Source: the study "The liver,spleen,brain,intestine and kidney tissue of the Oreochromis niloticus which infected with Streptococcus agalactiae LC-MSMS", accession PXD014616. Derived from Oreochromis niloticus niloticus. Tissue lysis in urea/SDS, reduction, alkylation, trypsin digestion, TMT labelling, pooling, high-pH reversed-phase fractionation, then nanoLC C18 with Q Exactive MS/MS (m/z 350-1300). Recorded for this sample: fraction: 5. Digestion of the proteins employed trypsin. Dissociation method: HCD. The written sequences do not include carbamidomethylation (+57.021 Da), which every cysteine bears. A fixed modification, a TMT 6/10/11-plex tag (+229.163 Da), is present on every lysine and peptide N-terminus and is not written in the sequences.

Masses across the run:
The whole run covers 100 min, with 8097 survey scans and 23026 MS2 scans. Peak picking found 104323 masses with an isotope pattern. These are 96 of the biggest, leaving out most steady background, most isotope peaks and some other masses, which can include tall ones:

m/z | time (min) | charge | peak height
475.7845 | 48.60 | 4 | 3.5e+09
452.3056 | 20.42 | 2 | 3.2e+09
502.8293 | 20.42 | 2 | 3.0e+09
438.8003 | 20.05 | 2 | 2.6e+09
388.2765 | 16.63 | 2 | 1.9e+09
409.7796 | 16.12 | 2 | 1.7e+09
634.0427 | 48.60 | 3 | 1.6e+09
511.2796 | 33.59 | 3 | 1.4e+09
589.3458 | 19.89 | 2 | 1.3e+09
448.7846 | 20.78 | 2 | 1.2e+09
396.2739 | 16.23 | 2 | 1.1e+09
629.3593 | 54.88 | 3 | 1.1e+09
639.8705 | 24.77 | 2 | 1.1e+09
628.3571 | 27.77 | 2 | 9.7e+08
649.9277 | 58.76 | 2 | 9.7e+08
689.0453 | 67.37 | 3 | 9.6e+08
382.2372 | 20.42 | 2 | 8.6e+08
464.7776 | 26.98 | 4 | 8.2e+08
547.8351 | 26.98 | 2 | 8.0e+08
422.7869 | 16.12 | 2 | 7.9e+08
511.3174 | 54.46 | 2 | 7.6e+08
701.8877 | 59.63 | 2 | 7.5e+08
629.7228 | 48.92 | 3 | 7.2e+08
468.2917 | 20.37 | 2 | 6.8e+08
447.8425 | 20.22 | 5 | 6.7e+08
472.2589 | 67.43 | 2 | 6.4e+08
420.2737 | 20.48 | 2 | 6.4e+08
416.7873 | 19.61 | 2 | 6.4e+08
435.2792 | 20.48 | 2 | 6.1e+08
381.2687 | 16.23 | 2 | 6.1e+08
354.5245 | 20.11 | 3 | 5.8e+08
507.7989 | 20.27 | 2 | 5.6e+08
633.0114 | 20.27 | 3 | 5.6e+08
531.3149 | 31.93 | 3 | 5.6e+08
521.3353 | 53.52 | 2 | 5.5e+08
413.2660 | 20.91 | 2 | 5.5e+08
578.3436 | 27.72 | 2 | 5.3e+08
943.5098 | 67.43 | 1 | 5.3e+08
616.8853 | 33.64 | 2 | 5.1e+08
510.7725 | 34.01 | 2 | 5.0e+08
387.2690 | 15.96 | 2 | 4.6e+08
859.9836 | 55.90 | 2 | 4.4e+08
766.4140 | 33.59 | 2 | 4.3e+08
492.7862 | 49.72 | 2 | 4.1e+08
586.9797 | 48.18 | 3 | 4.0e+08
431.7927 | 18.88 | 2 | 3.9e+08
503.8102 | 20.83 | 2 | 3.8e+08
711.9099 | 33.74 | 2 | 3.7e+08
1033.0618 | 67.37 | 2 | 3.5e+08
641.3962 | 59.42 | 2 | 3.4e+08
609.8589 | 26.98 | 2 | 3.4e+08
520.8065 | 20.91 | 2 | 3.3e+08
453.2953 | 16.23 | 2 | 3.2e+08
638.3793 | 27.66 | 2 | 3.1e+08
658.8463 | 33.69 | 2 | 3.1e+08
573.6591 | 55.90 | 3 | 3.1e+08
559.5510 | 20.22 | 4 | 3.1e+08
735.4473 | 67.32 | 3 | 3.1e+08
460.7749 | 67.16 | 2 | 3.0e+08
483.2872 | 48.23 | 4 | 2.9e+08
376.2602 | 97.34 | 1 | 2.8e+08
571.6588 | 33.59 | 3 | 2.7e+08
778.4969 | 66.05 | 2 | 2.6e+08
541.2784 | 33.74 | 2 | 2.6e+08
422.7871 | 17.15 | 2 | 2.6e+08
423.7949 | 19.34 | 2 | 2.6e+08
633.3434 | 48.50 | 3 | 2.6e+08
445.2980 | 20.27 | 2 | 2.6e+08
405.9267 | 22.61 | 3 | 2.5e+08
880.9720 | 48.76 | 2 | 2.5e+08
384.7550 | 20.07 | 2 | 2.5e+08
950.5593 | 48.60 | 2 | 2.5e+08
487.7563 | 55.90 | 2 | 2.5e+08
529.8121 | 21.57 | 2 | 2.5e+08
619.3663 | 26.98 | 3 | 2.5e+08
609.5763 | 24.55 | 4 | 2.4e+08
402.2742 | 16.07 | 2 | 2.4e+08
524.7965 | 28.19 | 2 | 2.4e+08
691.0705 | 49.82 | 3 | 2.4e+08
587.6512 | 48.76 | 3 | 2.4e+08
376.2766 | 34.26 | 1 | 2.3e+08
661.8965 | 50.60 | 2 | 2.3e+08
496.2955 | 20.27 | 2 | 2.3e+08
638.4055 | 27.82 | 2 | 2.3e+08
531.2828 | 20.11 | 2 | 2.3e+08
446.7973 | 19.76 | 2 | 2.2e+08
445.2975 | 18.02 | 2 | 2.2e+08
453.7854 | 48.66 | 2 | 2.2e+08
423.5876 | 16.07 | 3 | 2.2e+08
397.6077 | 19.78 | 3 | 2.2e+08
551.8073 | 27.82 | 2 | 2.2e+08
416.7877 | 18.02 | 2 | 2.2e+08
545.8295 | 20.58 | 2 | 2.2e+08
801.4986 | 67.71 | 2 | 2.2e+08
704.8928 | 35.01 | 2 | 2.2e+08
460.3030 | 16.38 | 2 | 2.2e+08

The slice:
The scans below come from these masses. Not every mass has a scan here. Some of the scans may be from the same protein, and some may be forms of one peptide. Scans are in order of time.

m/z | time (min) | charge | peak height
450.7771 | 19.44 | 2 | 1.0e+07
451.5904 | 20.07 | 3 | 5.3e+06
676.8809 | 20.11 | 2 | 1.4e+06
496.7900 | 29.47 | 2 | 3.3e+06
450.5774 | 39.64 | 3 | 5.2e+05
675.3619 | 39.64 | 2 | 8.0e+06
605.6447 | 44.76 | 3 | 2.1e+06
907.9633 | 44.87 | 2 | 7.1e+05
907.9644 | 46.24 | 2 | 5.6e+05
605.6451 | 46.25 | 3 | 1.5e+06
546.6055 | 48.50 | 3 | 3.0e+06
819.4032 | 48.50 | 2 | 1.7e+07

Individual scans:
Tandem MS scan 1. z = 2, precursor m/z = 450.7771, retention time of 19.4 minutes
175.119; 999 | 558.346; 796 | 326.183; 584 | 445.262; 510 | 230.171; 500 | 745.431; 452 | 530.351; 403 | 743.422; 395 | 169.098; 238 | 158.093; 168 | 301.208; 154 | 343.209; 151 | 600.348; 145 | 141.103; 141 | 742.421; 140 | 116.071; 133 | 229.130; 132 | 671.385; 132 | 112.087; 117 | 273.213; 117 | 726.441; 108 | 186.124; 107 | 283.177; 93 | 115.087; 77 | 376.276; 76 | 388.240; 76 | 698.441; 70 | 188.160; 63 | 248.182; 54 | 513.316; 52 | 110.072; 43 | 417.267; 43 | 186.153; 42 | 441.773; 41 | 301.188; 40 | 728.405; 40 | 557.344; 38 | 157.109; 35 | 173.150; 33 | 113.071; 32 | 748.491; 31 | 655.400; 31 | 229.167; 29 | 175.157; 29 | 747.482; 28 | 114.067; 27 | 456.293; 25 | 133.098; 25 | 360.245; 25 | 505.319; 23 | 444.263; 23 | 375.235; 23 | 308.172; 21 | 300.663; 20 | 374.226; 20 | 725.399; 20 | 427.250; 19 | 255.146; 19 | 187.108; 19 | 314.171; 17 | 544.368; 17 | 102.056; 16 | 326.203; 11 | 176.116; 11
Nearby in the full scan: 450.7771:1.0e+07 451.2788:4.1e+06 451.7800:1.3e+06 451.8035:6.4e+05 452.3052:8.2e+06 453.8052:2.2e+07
Marked peaks: [(175.119, "y(1)"), (343.209, "y(3)"), (456.293, "y(4)"), (513.316, "y(5)"), (600.348, "y(6)"), (301.208, "b(1)"), (388.240, "b(2)"), (445.262, "b(3)"), (558.346, "b(4)"), (655.400, "b(5)"), (726.441, "b(6)"), (157.109, "y(1)-H2O"), (158.093, "y(1)-NH3"), (229.130, "y(2)-NH3"), (326.183, "y(3)-NH3"), (427.250, "b(3)-H2O"), (273.213, "a(1)"), (360.245, "a(2)"), (417.267, "a(3)"), (530.351, "a(4)"), (698.441, "a(6)"), (441.773, "prec-H2O²⁺"), (141.103, "int. PA-CO"), (169.098, "int. PA"), (112.087, "R-NH3 immonium"), (230.171, "tag ion")]
Peptide: ASGIPAR
Estimated confidence: confident, 99%

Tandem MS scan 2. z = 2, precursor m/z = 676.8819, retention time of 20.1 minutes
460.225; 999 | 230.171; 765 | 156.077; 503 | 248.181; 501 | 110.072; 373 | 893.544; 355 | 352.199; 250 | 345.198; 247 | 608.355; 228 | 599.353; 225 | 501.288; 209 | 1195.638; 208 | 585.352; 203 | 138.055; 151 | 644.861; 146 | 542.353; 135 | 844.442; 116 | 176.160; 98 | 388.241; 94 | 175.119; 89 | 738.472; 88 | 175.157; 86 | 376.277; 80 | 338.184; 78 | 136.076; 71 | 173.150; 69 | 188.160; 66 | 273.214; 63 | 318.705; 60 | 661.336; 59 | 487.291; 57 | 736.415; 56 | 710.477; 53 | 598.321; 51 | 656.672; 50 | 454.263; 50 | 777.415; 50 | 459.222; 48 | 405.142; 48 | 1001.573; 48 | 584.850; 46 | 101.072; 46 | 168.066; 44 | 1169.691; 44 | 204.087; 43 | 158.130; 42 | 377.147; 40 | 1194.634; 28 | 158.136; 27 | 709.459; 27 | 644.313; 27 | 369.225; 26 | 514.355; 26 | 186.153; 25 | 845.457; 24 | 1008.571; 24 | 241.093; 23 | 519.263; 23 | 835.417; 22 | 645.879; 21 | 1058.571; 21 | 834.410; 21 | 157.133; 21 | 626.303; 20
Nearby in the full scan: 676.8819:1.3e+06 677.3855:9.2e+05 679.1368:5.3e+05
Marked peaks: [(156.077, "y(1)"), (352.199, "y(3)"), (709.459, "y(4)"), (893.544, "y(6)"), (1008.571, "y(7)"), (345.198, "b(1)"), (460.225, "b(2)"), (644.313, "b(4)"), (1001.573, "b(5)"), (501.288, "b(5)²⁺"), (599.353, "b(7)²⁺"), (626.303, "b(4)-H2O"), (542.353, "int. PSK"), (738.472, "int. PSKPV"), (110.072, "H immonium"), (230.171, "tag ion")]
Peptide: DDPSKPVH
Estimated confidence: fairly confident, 95%

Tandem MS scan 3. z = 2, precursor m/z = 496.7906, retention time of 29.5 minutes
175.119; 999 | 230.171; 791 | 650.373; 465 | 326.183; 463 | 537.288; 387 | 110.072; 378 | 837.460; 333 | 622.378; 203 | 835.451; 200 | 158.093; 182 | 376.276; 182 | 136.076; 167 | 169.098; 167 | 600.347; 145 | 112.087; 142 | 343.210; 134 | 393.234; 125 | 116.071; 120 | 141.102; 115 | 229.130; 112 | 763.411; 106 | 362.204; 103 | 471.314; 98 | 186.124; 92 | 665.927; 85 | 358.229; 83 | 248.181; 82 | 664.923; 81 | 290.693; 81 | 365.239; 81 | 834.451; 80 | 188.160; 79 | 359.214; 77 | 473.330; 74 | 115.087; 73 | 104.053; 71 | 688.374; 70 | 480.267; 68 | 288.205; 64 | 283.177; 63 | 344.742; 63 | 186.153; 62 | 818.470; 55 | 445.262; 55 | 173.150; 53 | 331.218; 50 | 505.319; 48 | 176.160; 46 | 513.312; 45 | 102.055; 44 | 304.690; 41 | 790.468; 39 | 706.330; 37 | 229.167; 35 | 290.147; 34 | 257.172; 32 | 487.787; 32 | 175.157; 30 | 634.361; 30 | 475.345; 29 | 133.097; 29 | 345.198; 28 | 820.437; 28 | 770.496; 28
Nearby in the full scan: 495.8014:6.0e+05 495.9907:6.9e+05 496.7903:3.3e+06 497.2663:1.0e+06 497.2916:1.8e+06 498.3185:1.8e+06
Marked peaks: [(175.119, "y(1)"), (343.210, "y(3)"), (513.312, "y(5)"), (600.347, "y(6)"), (393.234, "b(1)"), (480.267, "b(2)"), (537.288, "b(3)"), (650.373, "b(4)"), (818.470, "b(6)"), (158.093, "y(1)-NH3"), (229.130, "y(2)-NH3"), (326.183, "y(3)-NH3"), (365.239, "a(1)"), (622.378, "a(4)"), (790.468, "a(6)"), (487.787, "prec-H2O²⁺"), (141.102, "int. PA-CO"), (169.098, "int. PA"), (112.087, "R-NH3 immonium"), (136.076, "Y immonium"), (230.171, "tag ion")]
Peptide: YSGIPAR
Estimated confidence: fairly confident, 95%

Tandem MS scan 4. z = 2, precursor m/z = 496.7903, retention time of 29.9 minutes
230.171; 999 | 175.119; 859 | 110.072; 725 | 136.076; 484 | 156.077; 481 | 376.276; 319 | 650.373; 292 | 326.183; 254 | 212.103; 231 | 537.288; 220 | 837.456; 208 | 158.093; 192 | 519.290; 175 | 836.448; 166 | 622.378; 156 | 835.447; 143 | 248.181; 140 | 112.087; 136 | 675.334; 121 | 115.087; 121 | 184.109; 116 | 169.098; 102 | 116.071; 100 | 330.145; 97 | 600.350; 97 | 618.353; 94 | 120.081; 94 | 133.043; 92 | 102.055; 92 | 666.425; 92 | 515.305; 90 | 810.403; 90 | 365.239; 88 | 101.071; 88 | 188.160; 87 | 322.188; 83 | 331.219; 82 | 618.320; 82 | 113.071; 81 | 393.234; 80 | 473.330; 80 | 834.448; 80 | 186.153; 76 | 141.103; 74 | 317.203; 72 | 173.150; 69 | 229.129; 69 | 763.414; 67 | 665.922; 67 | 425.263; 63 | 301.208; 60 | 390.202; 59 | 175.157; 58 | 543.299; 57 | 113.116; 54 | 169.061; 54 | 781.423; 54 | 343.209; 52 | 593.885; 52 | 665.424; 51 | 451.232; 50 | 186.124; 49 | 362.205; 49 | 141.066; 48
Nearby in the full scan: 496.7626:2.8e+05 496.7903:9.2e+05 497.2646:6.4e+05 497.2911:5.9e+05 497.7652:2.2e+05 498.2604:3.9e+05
Same precursor as scan 3 and at about the same time. Shared peaks include scan 3's b(1), b(3), b(4), y(1), y(3) and y(6).
Marked peaks: [(175.119, "y(1)"), (343.209, "y(3)"), (600.350, "y(6)"), (393.234, "b(1)"), (537.288, "b(3)"), (650.373, "b(4)"), (158.093, "y(1)-NH3"), (229.129, "y(2)-NH3"), (326.183, "y(3)-NH3"), (365.239, "a(1)"), (622.378, "a(4)"), (112.087, "R-NH3 immonium"), (136.076, "Y immonium"), (230.171, "tag ion")]
Peptide: YSGIPAR
Estimated confidence: fairly confident, 90%

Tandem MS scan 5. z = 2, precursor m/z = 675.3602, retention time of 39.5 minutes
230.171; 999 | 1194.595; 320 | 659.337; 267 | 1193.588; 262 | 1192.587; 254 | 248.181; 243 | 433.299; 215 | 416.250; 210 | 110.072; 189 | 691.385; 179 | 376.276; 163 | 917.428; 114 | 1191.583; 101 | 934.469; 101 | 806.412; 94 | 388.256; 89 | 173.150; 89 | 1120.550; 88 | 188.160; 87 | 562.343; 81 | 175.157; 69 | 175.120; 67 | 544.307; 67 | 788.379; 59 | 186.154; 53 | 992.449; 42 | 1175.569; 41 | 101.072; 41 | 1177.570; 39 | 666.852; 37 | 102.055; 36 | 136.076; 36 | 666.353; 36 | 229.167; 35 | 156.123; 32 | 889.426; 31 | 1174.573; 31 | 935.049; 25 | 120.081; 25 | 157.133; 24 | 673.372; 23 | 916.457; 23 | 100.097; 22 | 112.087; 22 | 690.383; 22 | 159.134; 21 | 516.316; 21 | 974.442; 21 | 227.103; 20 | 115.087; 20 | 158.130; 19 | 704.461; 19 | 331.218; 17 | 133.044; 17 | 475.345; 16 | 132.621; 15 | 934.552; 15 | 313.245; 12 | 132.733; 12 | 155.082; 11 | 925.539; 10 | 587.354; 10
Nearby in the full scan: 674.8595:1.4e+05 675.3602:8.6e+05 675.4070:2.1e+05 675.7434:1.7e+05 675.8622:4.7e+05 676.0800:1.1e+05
Marked peaks: [(376.276, "y(1)"), (433.299, "y(2)"), (562.343, "y(3)"), (691.385, "y(4)"), (806.412, "y(5)"), (934.469, "y(6)"), (416.250, "b(1)"), (544.307, "b(2)"), (659.337, "b(3)"), (788.379, "b(4)"), (917.428, "b(5)"), (974.442, "b(6)"), (673.372, "y(4)-H2O"), (916.457, "y(6)-H2O"), (388.256, "a(1)"), (516.316, "a(2)"), (889.426, "a(5)"), (666.353, "prec-H2O²⁺"), (666.852, "prec-NH3²⁺"), (101.072, "Q immonium"), (102.055, "E immonium"), (230.171, "tag ion")]
Peptide: WQDEEGK
Estimated confidence: confident, 99%

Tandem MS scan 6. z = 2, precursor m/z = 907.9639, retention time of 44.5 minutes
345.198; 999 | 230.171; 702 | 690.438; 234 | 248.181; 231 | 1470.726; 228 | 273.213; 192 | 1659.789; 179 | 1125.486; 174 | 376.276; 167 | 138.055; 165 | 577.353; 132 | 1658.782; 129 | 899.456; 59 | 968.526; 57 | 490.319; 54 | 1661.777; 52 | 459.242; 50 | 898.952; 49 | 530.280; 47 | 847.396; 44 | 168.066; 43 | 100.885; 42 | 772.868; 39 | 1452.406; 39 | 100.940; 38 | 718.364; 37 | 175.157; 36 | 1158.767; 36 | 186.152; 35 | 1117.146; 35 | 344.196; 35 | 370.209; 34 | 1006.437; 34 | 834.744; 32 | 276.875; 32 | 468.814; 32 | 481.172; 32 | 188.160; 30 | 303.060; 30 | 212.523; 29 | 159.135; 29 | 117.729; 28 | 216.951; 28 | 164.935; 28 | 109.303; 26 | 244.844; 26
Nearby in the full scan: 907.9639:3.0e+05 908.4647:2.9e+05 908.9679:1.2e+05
Marked peaks: [(376.276, "y(1)"), (490.319, "y(2)"), (577.353, "y(3)"), (690.438, "y(4)"), (968.526, "y(6)"), (1470.726, "y(11)"), (345.198, "b(1)"), (459.242, "b(2)"), (530.280, "b(3)"), (718.364, "b(5)"), (847.396, "b(6)"), (1125.486, "b(8)"), (898.952, "prec-H2O²⁺"), (899.456, "prec-NH3²⁺"), (230.171, "tag ion")]
Peptide: N(+0.98)NASTEYDLSNK
Estimated confidence: confident, 99%

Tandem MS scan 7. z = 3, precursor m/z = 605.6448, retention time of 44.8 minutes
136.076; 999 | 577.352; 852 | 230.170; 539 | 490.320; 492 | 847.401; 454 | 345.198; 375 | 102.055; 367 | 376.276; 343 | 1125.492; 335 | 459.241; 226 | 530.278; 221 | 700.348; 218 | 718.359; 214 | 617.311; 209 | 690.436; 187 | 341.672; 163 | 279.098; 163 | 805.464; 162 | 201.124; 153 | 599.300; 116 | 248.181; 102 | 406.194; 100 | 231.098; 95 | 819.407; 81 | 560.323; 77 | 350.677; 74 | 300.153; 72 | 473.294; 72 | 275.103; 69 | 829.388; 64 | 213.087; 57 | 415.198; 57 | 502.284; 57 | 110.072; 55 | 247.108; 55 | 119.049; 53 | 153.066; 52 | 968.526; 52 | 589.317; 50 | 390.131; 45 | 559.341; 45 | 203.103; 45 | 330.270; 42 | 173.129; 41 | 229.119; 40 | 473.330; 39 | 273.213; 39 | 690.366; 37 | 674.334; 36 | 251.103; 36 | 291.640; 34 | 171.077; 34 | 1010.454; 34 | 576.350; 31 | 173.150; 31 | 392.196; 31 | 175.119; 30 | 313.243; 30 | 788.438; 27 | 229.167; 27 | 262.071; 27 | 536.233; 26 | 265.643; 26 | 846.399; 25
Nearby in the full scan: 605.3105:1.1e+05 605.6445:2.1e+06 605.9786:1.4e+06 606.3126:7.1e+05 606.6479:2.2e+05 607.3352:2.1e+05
The same neutral mass as scan 6, in a different charge state and at about the same time. Shared peaks include scan 6's b(5), b(6), b(8), y(1), y(2), y(3), y(4) and y(6).
Marked peaks: [(376.276, "y(1)"), (490.320, "y(2)"), (577.352, "y(3)"), (690.436, "y(4)"), (805.464, "y(5)"), (968.526, "y(6)"), (345.198, "b(1)"), (459.241, "b(2)"), (530.278, "b(3)"), (617.311, "b(4)"), (718.359, "b(5)"), (847.401, "b(6)"), (1125.492, "b(8)"), (473.294, "y(2)-NH3"), (559.341, "y(3)-H2O"), (560.323, "y(3)-NH3"), (788.438, "y(5)-NH3"), (599.300, "b(4)-H2O"), (700.348, "b(5)-H2O"), (829.388, "b(6)-H2O"), (502.284, "a(3)"), (589.317, "a(4)"), (690.366, "a(5)"), (819.407, "a(6)"), (173.129, "int. LS-CO"), (201.124, "int. LS"), (203.103, "int. TE-CO"), (213.087, "int. TE-H2O"), (229.119, "int. DL"), (231.098, "int. TE"), (251.103, "int. YD-CO"), (279.098, "int. YD"), (102.055, "E immonium"), (136.076, "Y immonium"), (230.170, "tag ion")]
Peptide: N(+0.98)NASTEYDLSNK
Estimated confidence: confident, 98%

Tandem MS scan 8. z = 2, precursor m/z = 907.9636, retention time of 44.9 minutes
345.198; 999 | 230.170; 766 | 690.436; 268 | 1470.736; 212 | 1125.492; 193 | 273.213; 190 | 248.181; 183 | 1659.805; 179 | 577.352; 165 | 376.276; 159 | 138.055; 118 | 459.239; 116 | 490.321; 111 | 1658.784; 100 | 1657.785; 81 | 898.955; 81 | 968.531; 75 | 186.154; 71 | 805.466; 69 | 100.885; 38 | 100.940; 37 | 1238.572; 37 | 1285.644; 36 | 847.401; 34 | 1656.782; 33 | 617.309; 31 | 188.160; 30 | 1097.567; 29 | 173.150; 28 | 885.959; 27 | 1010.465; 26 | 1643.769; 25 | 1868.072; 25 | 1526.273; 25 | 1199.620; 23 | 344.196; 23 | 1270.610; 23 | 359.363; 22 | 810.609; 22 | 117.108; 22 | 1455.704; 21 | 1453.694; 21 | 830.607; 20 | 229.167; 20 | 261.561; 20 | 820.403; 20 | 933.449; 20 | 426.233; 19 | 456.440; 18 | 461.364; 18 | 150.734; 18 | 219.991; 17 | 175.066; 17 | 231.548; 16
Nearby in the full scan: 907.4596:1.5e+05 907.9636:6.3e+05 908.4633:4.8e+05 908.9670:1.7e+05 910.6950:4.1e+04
Same neutral mass as scan 7, at another charge and at about the same time. Recurring here: scan 7's b(6), b(8), y(1), y(2), y(3), y(4), y(5) and y(6).
Marked peaks: [(376.276, "y(1)"), (490.321, "y(2)"), (577.352, "y(3)"), (690.436, "y(4)"), (805.466, "y(5)"), (968.531, "y(6)"), (1097.567, "y(7)"), (1285.644, "y(9)"), (1470.736, "y(11)"), (345.198, "b(1)"), (459.239, "b(2)"), (617.309, "b(4)"), (847.401, "b(6)"), (1010.465, "b(7)"), (1125.492, "b(8)"), (1238.572, "b(9)"), (1453.694, "y(11)-NH3"), (898.955, "prec-H2O²⁺"), (230.170, "tag ion")]
Peptide: N(+0.98)NASTEYDLSNK
Estimated confidence: confident, 99%

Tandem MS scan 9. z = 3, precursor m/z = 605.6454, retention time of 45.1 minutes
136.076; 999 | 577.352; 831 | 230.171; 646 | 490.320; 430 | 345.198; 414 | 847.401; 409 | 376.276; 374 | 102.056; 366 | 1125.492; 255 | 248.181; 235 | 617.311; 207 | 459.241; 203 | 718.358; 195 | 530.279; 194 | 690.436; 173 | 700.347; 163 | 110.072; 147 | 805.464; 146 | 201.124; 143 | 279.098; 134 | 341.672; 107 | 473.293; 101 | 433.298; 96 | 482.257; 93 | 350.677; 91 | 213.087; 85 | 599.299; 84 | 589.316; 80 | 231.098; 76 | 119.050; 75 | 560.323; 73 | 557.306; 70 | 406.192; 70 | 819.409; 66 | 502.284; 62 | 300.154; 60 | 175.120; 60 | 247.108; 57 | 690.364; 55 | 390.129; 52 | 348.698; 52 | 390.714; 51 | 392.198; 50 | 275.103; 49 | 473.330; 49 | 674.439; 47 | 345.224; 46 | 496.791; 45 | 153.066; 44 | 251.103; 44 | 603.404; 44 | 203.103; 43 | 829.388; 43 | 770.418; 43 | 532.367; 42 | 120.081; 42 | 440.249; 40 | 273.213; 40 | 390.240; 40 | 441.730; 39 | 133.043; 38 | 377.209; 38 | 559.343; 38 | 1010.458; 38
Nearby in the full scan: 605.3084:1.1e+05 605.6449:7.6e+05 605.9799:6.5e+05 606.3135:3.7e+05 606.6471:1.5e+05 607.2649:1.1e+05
Same neutral mass as scan 6, in a different charge state. The peaks in common include scan 6's b(3), b(5), b(6), b(8), y(1), y(2), y(3) and y(4).
Marked peaks: [(376.276, "y(1)"), (490.320, "y(2)"), (577.352, "y(3)"), (690.436, "y(4)"), (805.464, "y(5)"), (345.198, "b(1)"), (459.241, "b(2)"), (530.279, "b(3)"), (617.311, "b(4)"), (718.358, "b(5)"), (847.401, "b(6)"), (1010.458, "b(7)"), (1125.492, "b(8)"), (473.293, "y(2)-NH3"), (559.343, "y(3)-H2O"), (560.323, "y(3)-NH3"), (599.299, "b(4)-H2O"), (700.347, "b(5)-H2O"), (829.388, "b(6)-H2O"), (502.284, "a(3)"), (589.316, "a(4)"), (690.364, "a(5)"), (819.409, "a(6)"), (201.124, "int. LS"), (203.103, "int. TE-CO"), (213.087, "int. TE-H2O"), (231.098, "int. TE"), (251.103, "int. YD-CO"), (279.098, "int. YD"), (102.056, "E immonium"), (136.076, "Y immonium"), (230.171, "tag ion")]
Peptide: N(+0.98)NASTEYDLSNK
Estimated confidence: confident, 98%

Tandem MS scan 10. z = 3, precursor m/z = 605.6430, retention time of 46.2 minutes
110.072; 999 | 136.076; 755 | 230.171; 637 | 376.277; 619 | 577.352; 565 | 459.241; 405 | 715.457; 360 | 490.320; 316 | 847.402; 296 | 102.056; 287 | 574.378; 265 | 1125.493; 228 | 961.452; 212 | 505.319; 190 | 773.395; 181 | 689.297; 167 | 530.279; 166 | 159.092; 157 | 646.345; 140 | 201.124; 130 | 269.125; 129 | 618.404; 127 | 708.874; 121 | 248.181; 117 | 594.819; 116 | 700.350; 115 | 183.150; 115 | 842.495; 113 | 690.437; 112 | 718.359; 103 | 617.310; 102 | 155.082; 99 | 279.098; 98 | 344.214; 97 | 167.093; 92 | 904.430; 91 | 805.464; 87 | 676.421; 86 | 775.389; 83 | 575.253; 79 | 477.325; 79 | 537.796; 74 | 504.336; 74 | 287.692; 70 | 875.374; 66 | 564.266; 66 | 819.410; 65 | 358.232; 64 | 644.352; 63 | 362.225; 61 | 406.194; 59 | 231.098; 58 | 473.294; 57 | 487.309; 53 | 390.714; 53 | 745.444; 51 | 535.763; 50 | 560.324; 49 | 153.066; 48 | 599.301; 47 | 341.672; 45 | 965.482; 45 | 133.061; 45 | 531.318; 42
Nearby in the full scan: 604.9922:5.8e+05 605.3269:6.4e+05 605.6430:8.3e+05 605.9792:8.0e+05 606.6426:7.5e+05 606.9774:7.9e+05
Same precursor as scan 7. A modification may sit on another residue here, which would move the fragments between the two sites. The peaks in common include that scan's b(5), b(6), b(8), y(1), y(2), y(3), y(4) and y(5).
Marked peaks: [(376.277, "y(1)"), (490.320, "y(2)"), (577.352, "y(3)"), (690.437, "y(4)"), (805.464, "y(5)"), (344.214, "b(1)"), (459.241, "b(2)"), (530.279, "b(3)"), (617.310, "b(4)"), (718.359, "b(5)"), (847.402, "b(6)"), (1125.493, "b(8)"), (473.294, "y(2)-NH3"), (560.324, "y(3)-NH3"), (599.301, "b(4)-H2O"), (700.350, "b(5)-H2O"), (819.410, "a(6)"), (102.056, "E immonium"), (136.076, "Y immonium"), (230.171, "tag ion")]
Peptide: NN(+0.98)ASTEYDLSNK
Estimated confidence: fairly confident, 95%
Close rivals: N(+0.98)NASTEYDLSNK (doubtful, 5%)

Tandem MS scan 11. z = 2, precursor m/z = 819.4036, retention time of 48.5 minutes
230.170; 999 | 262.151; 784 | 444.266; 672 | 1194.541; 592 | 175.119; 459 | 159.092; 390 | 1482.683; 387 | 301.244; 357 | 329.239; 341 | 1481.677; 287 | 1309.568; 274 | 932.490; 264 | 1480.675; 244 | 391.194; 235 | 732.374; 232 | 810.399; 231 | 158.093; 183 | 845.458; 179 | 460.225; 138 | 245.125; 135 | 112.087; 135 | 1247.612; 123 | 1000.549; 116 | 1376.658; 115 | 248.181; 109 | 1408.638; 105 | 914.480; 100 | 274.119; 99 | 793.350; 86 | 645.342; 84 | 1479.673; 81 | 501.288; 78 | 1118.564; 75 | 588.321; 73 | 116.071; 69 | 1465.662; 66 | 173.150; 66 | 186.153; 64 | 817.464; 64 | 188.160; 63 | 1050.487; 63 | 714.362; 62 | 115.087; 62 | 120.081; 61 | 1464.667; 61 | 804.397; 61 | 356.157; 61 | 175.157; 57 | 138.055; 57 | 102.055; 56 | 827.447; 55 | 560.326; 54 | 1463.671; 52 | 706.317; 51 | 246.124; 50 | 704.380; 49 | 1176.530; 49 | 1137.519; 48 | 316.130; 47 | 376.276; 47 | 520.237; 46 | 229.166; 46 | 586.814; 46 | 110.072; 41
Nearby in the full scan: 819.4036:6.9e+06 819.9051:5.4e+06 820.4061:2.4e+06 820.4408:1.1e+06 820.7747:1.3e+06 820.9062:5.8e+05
Marked peaks: [(175.119, "y(1)"), (262.151, "y(2)"), (391.194, "y(3)"), (520.237, "y(4)"), (706.317, "y(5)"), (793.350, "y(6)"), (1050.487, "y(9)"), (1137.519, "y(10)"), (1194.541, "y(11)"), (1309.568, "y(12)"), (329.239, "b(1)"), (444.266, "b(2)"), (501.288, "b(3)"), (588.321, "b(4)"), (645.342, "b(5)"), (732.374, "b(6)"), (845.458, "b(7)"), (932.490, "b(8)"), (1118.564, "b(9)"), (1247.612, "b(10)"), (1376.658, "b(11)"), (158.093, "y(1)-NH3"), (245.125, "y(2)-NH3"), (1176.530, "y(11)-H2O"), (714.362, "b(6)-H2O"), (827.447, "b(7)-H2O"), (914.480, "b(8)-H2O"), (301.244, "a(1)"), (560.326, "a(4)"), (704.380, "a(6)"), (817.464, "a(7)"), (810.399, "prec-H2O²⁺"), (246.124, "int. SW-CO"), (274.119, "int. SW"), (316.130, "int. WE"), (102.055, "E immonium"), (112.087, "R-NH3 immonium"), (159.092, "W immonium"), (230.170, "tag ion")]
Peptide: VDGSGSISWEESR
Estimated confidence: confident, 99%

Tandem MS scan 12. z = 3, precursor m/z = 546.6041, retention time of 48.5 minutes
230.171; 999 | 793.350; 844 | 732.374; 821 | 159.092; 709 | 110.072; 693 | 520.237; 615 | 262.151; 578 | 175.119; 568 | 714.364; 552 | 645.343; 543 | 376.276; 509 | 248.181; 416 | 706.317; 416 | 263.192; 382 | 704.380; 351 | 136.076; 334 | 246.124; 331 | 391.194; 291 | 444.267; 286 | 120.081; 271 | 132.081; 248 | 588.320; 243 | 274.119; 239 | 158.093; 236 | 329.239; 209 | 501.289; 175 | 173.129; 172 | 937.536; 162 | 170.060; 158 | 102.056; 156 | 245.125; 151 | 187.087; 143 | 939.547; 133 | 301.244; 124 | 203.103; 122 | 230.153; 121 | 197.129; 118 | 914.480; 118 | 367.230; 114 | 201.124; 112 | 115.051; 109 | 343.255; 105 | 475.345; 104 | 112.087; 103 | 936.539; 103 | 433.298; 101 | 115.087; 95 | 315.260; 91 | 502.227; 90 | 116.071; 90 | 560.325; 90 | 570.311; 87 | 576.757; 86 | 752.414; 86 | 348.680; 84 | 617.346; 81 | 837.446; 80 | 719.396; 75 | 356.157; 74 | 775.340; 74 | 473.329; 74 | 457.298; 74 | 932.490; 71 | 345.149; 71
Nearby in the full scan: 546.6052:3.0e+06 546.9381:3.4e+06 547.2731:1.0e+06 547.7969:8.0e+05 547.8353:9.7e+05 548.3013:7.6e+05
Same neutral mass as scan 11, in a different charge state and at about the same time. The peaks in common include that scan's b(6), b(8), y(1), y(2), y(3), y(4), y(5) and y(6).
Marked peaks: [(175.119, "y(1)"), (262.151, "y(2)"), (391.194, "y(3)"), (520.237, "y(4)"), (706.317, "y(5)"), (793.350, "y(6)"), (329.239, "b(1)"), (444.267, "b(2)"), (501.289, "b(3)"), (588.320, "b(4)"), (645.343, "b(5)"), (732.374, "b(6)"), (932.490, "b(8)"), (158.093, "y(1)-NH3"), (245.125, "y(2)-NH3"), (502.227, "y(4)-H2O"), (345.149, "y(5)-NH3²⁺"), (775.340, "y(6)-H2O"), (570.311, "b(4)-H2O"), (714.364, "b(6)-H2O"), (914.480, "b(8)-H2O"), (301.244, "a(1)"), (560.325, "a(4)"), (617.346, "a(5)"), (704.380, "a(6)"), (173.129, "int. SI-CO"), (201.124, "int. SI"), (246.124, "int. SW-CO"), (274.119, "int. SW"), (102.056, "E immonium"), (112.087, "R-NH3 immonium"), (159.092, "W immonium"), (230.171, "tag ion")]
Peptide: VDGSGSISWEESR
Estimated confidence: confident, 99%

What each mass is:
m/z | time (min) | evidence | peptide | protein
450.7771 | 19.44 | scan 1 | ASGIPAR | a variant or close relative of Ig-like domain-containing protein (A0A669EDB6)
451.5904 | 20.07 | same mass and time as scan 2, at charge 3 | DDPSKPVH | RPL3
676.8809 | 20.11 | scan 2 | DDPSKPVH | RPL3
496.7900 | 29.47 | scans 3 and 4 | YSGIPAR | a variant or close relative of Ig-like domain-containing protein (A0A669EDB6)
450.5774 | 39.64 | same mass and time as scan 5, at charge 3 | WQDEEGK | RPL3
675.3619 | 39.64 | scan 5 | WQDEEGK | RPL3
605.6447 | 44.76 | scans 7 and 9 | N(+0.98)NASTEYDLSNK | RPL3
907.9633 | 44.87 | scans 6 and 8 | N(+0.98)NASTEYDLSNK | RPL3
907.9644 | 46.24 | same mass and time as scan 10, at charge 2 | NN(+0.98)ASTEYDLSNK (site uncertain) | RPL3
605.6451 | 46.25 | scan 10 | NN(+0.98)ASTEYDLSNK (site uncertain) | RPL3
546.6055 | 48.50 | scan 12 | VDGSGSISWEESR | Ig-like domain-containing protein (A0A669EDB6)
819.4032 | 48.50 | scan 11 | VDGSGSISWEESR | Ig-like domain-containing protein (A0A669EDB6)

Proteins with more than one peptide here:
- Scans 1, 3, 4, 11 and 12: 3 peptides of Ig-like domain-containing protein (A0A669EDB6) or of its close relatives.
- Scans 2, 5, 6, 7, 8, 9 and 10: 3 peptides of Large ribosomal subunit protein uL3 (RPL3, A0A669EXP8). These scans cover residues 35-42, 137-143 and 301-312 of its 470 residues.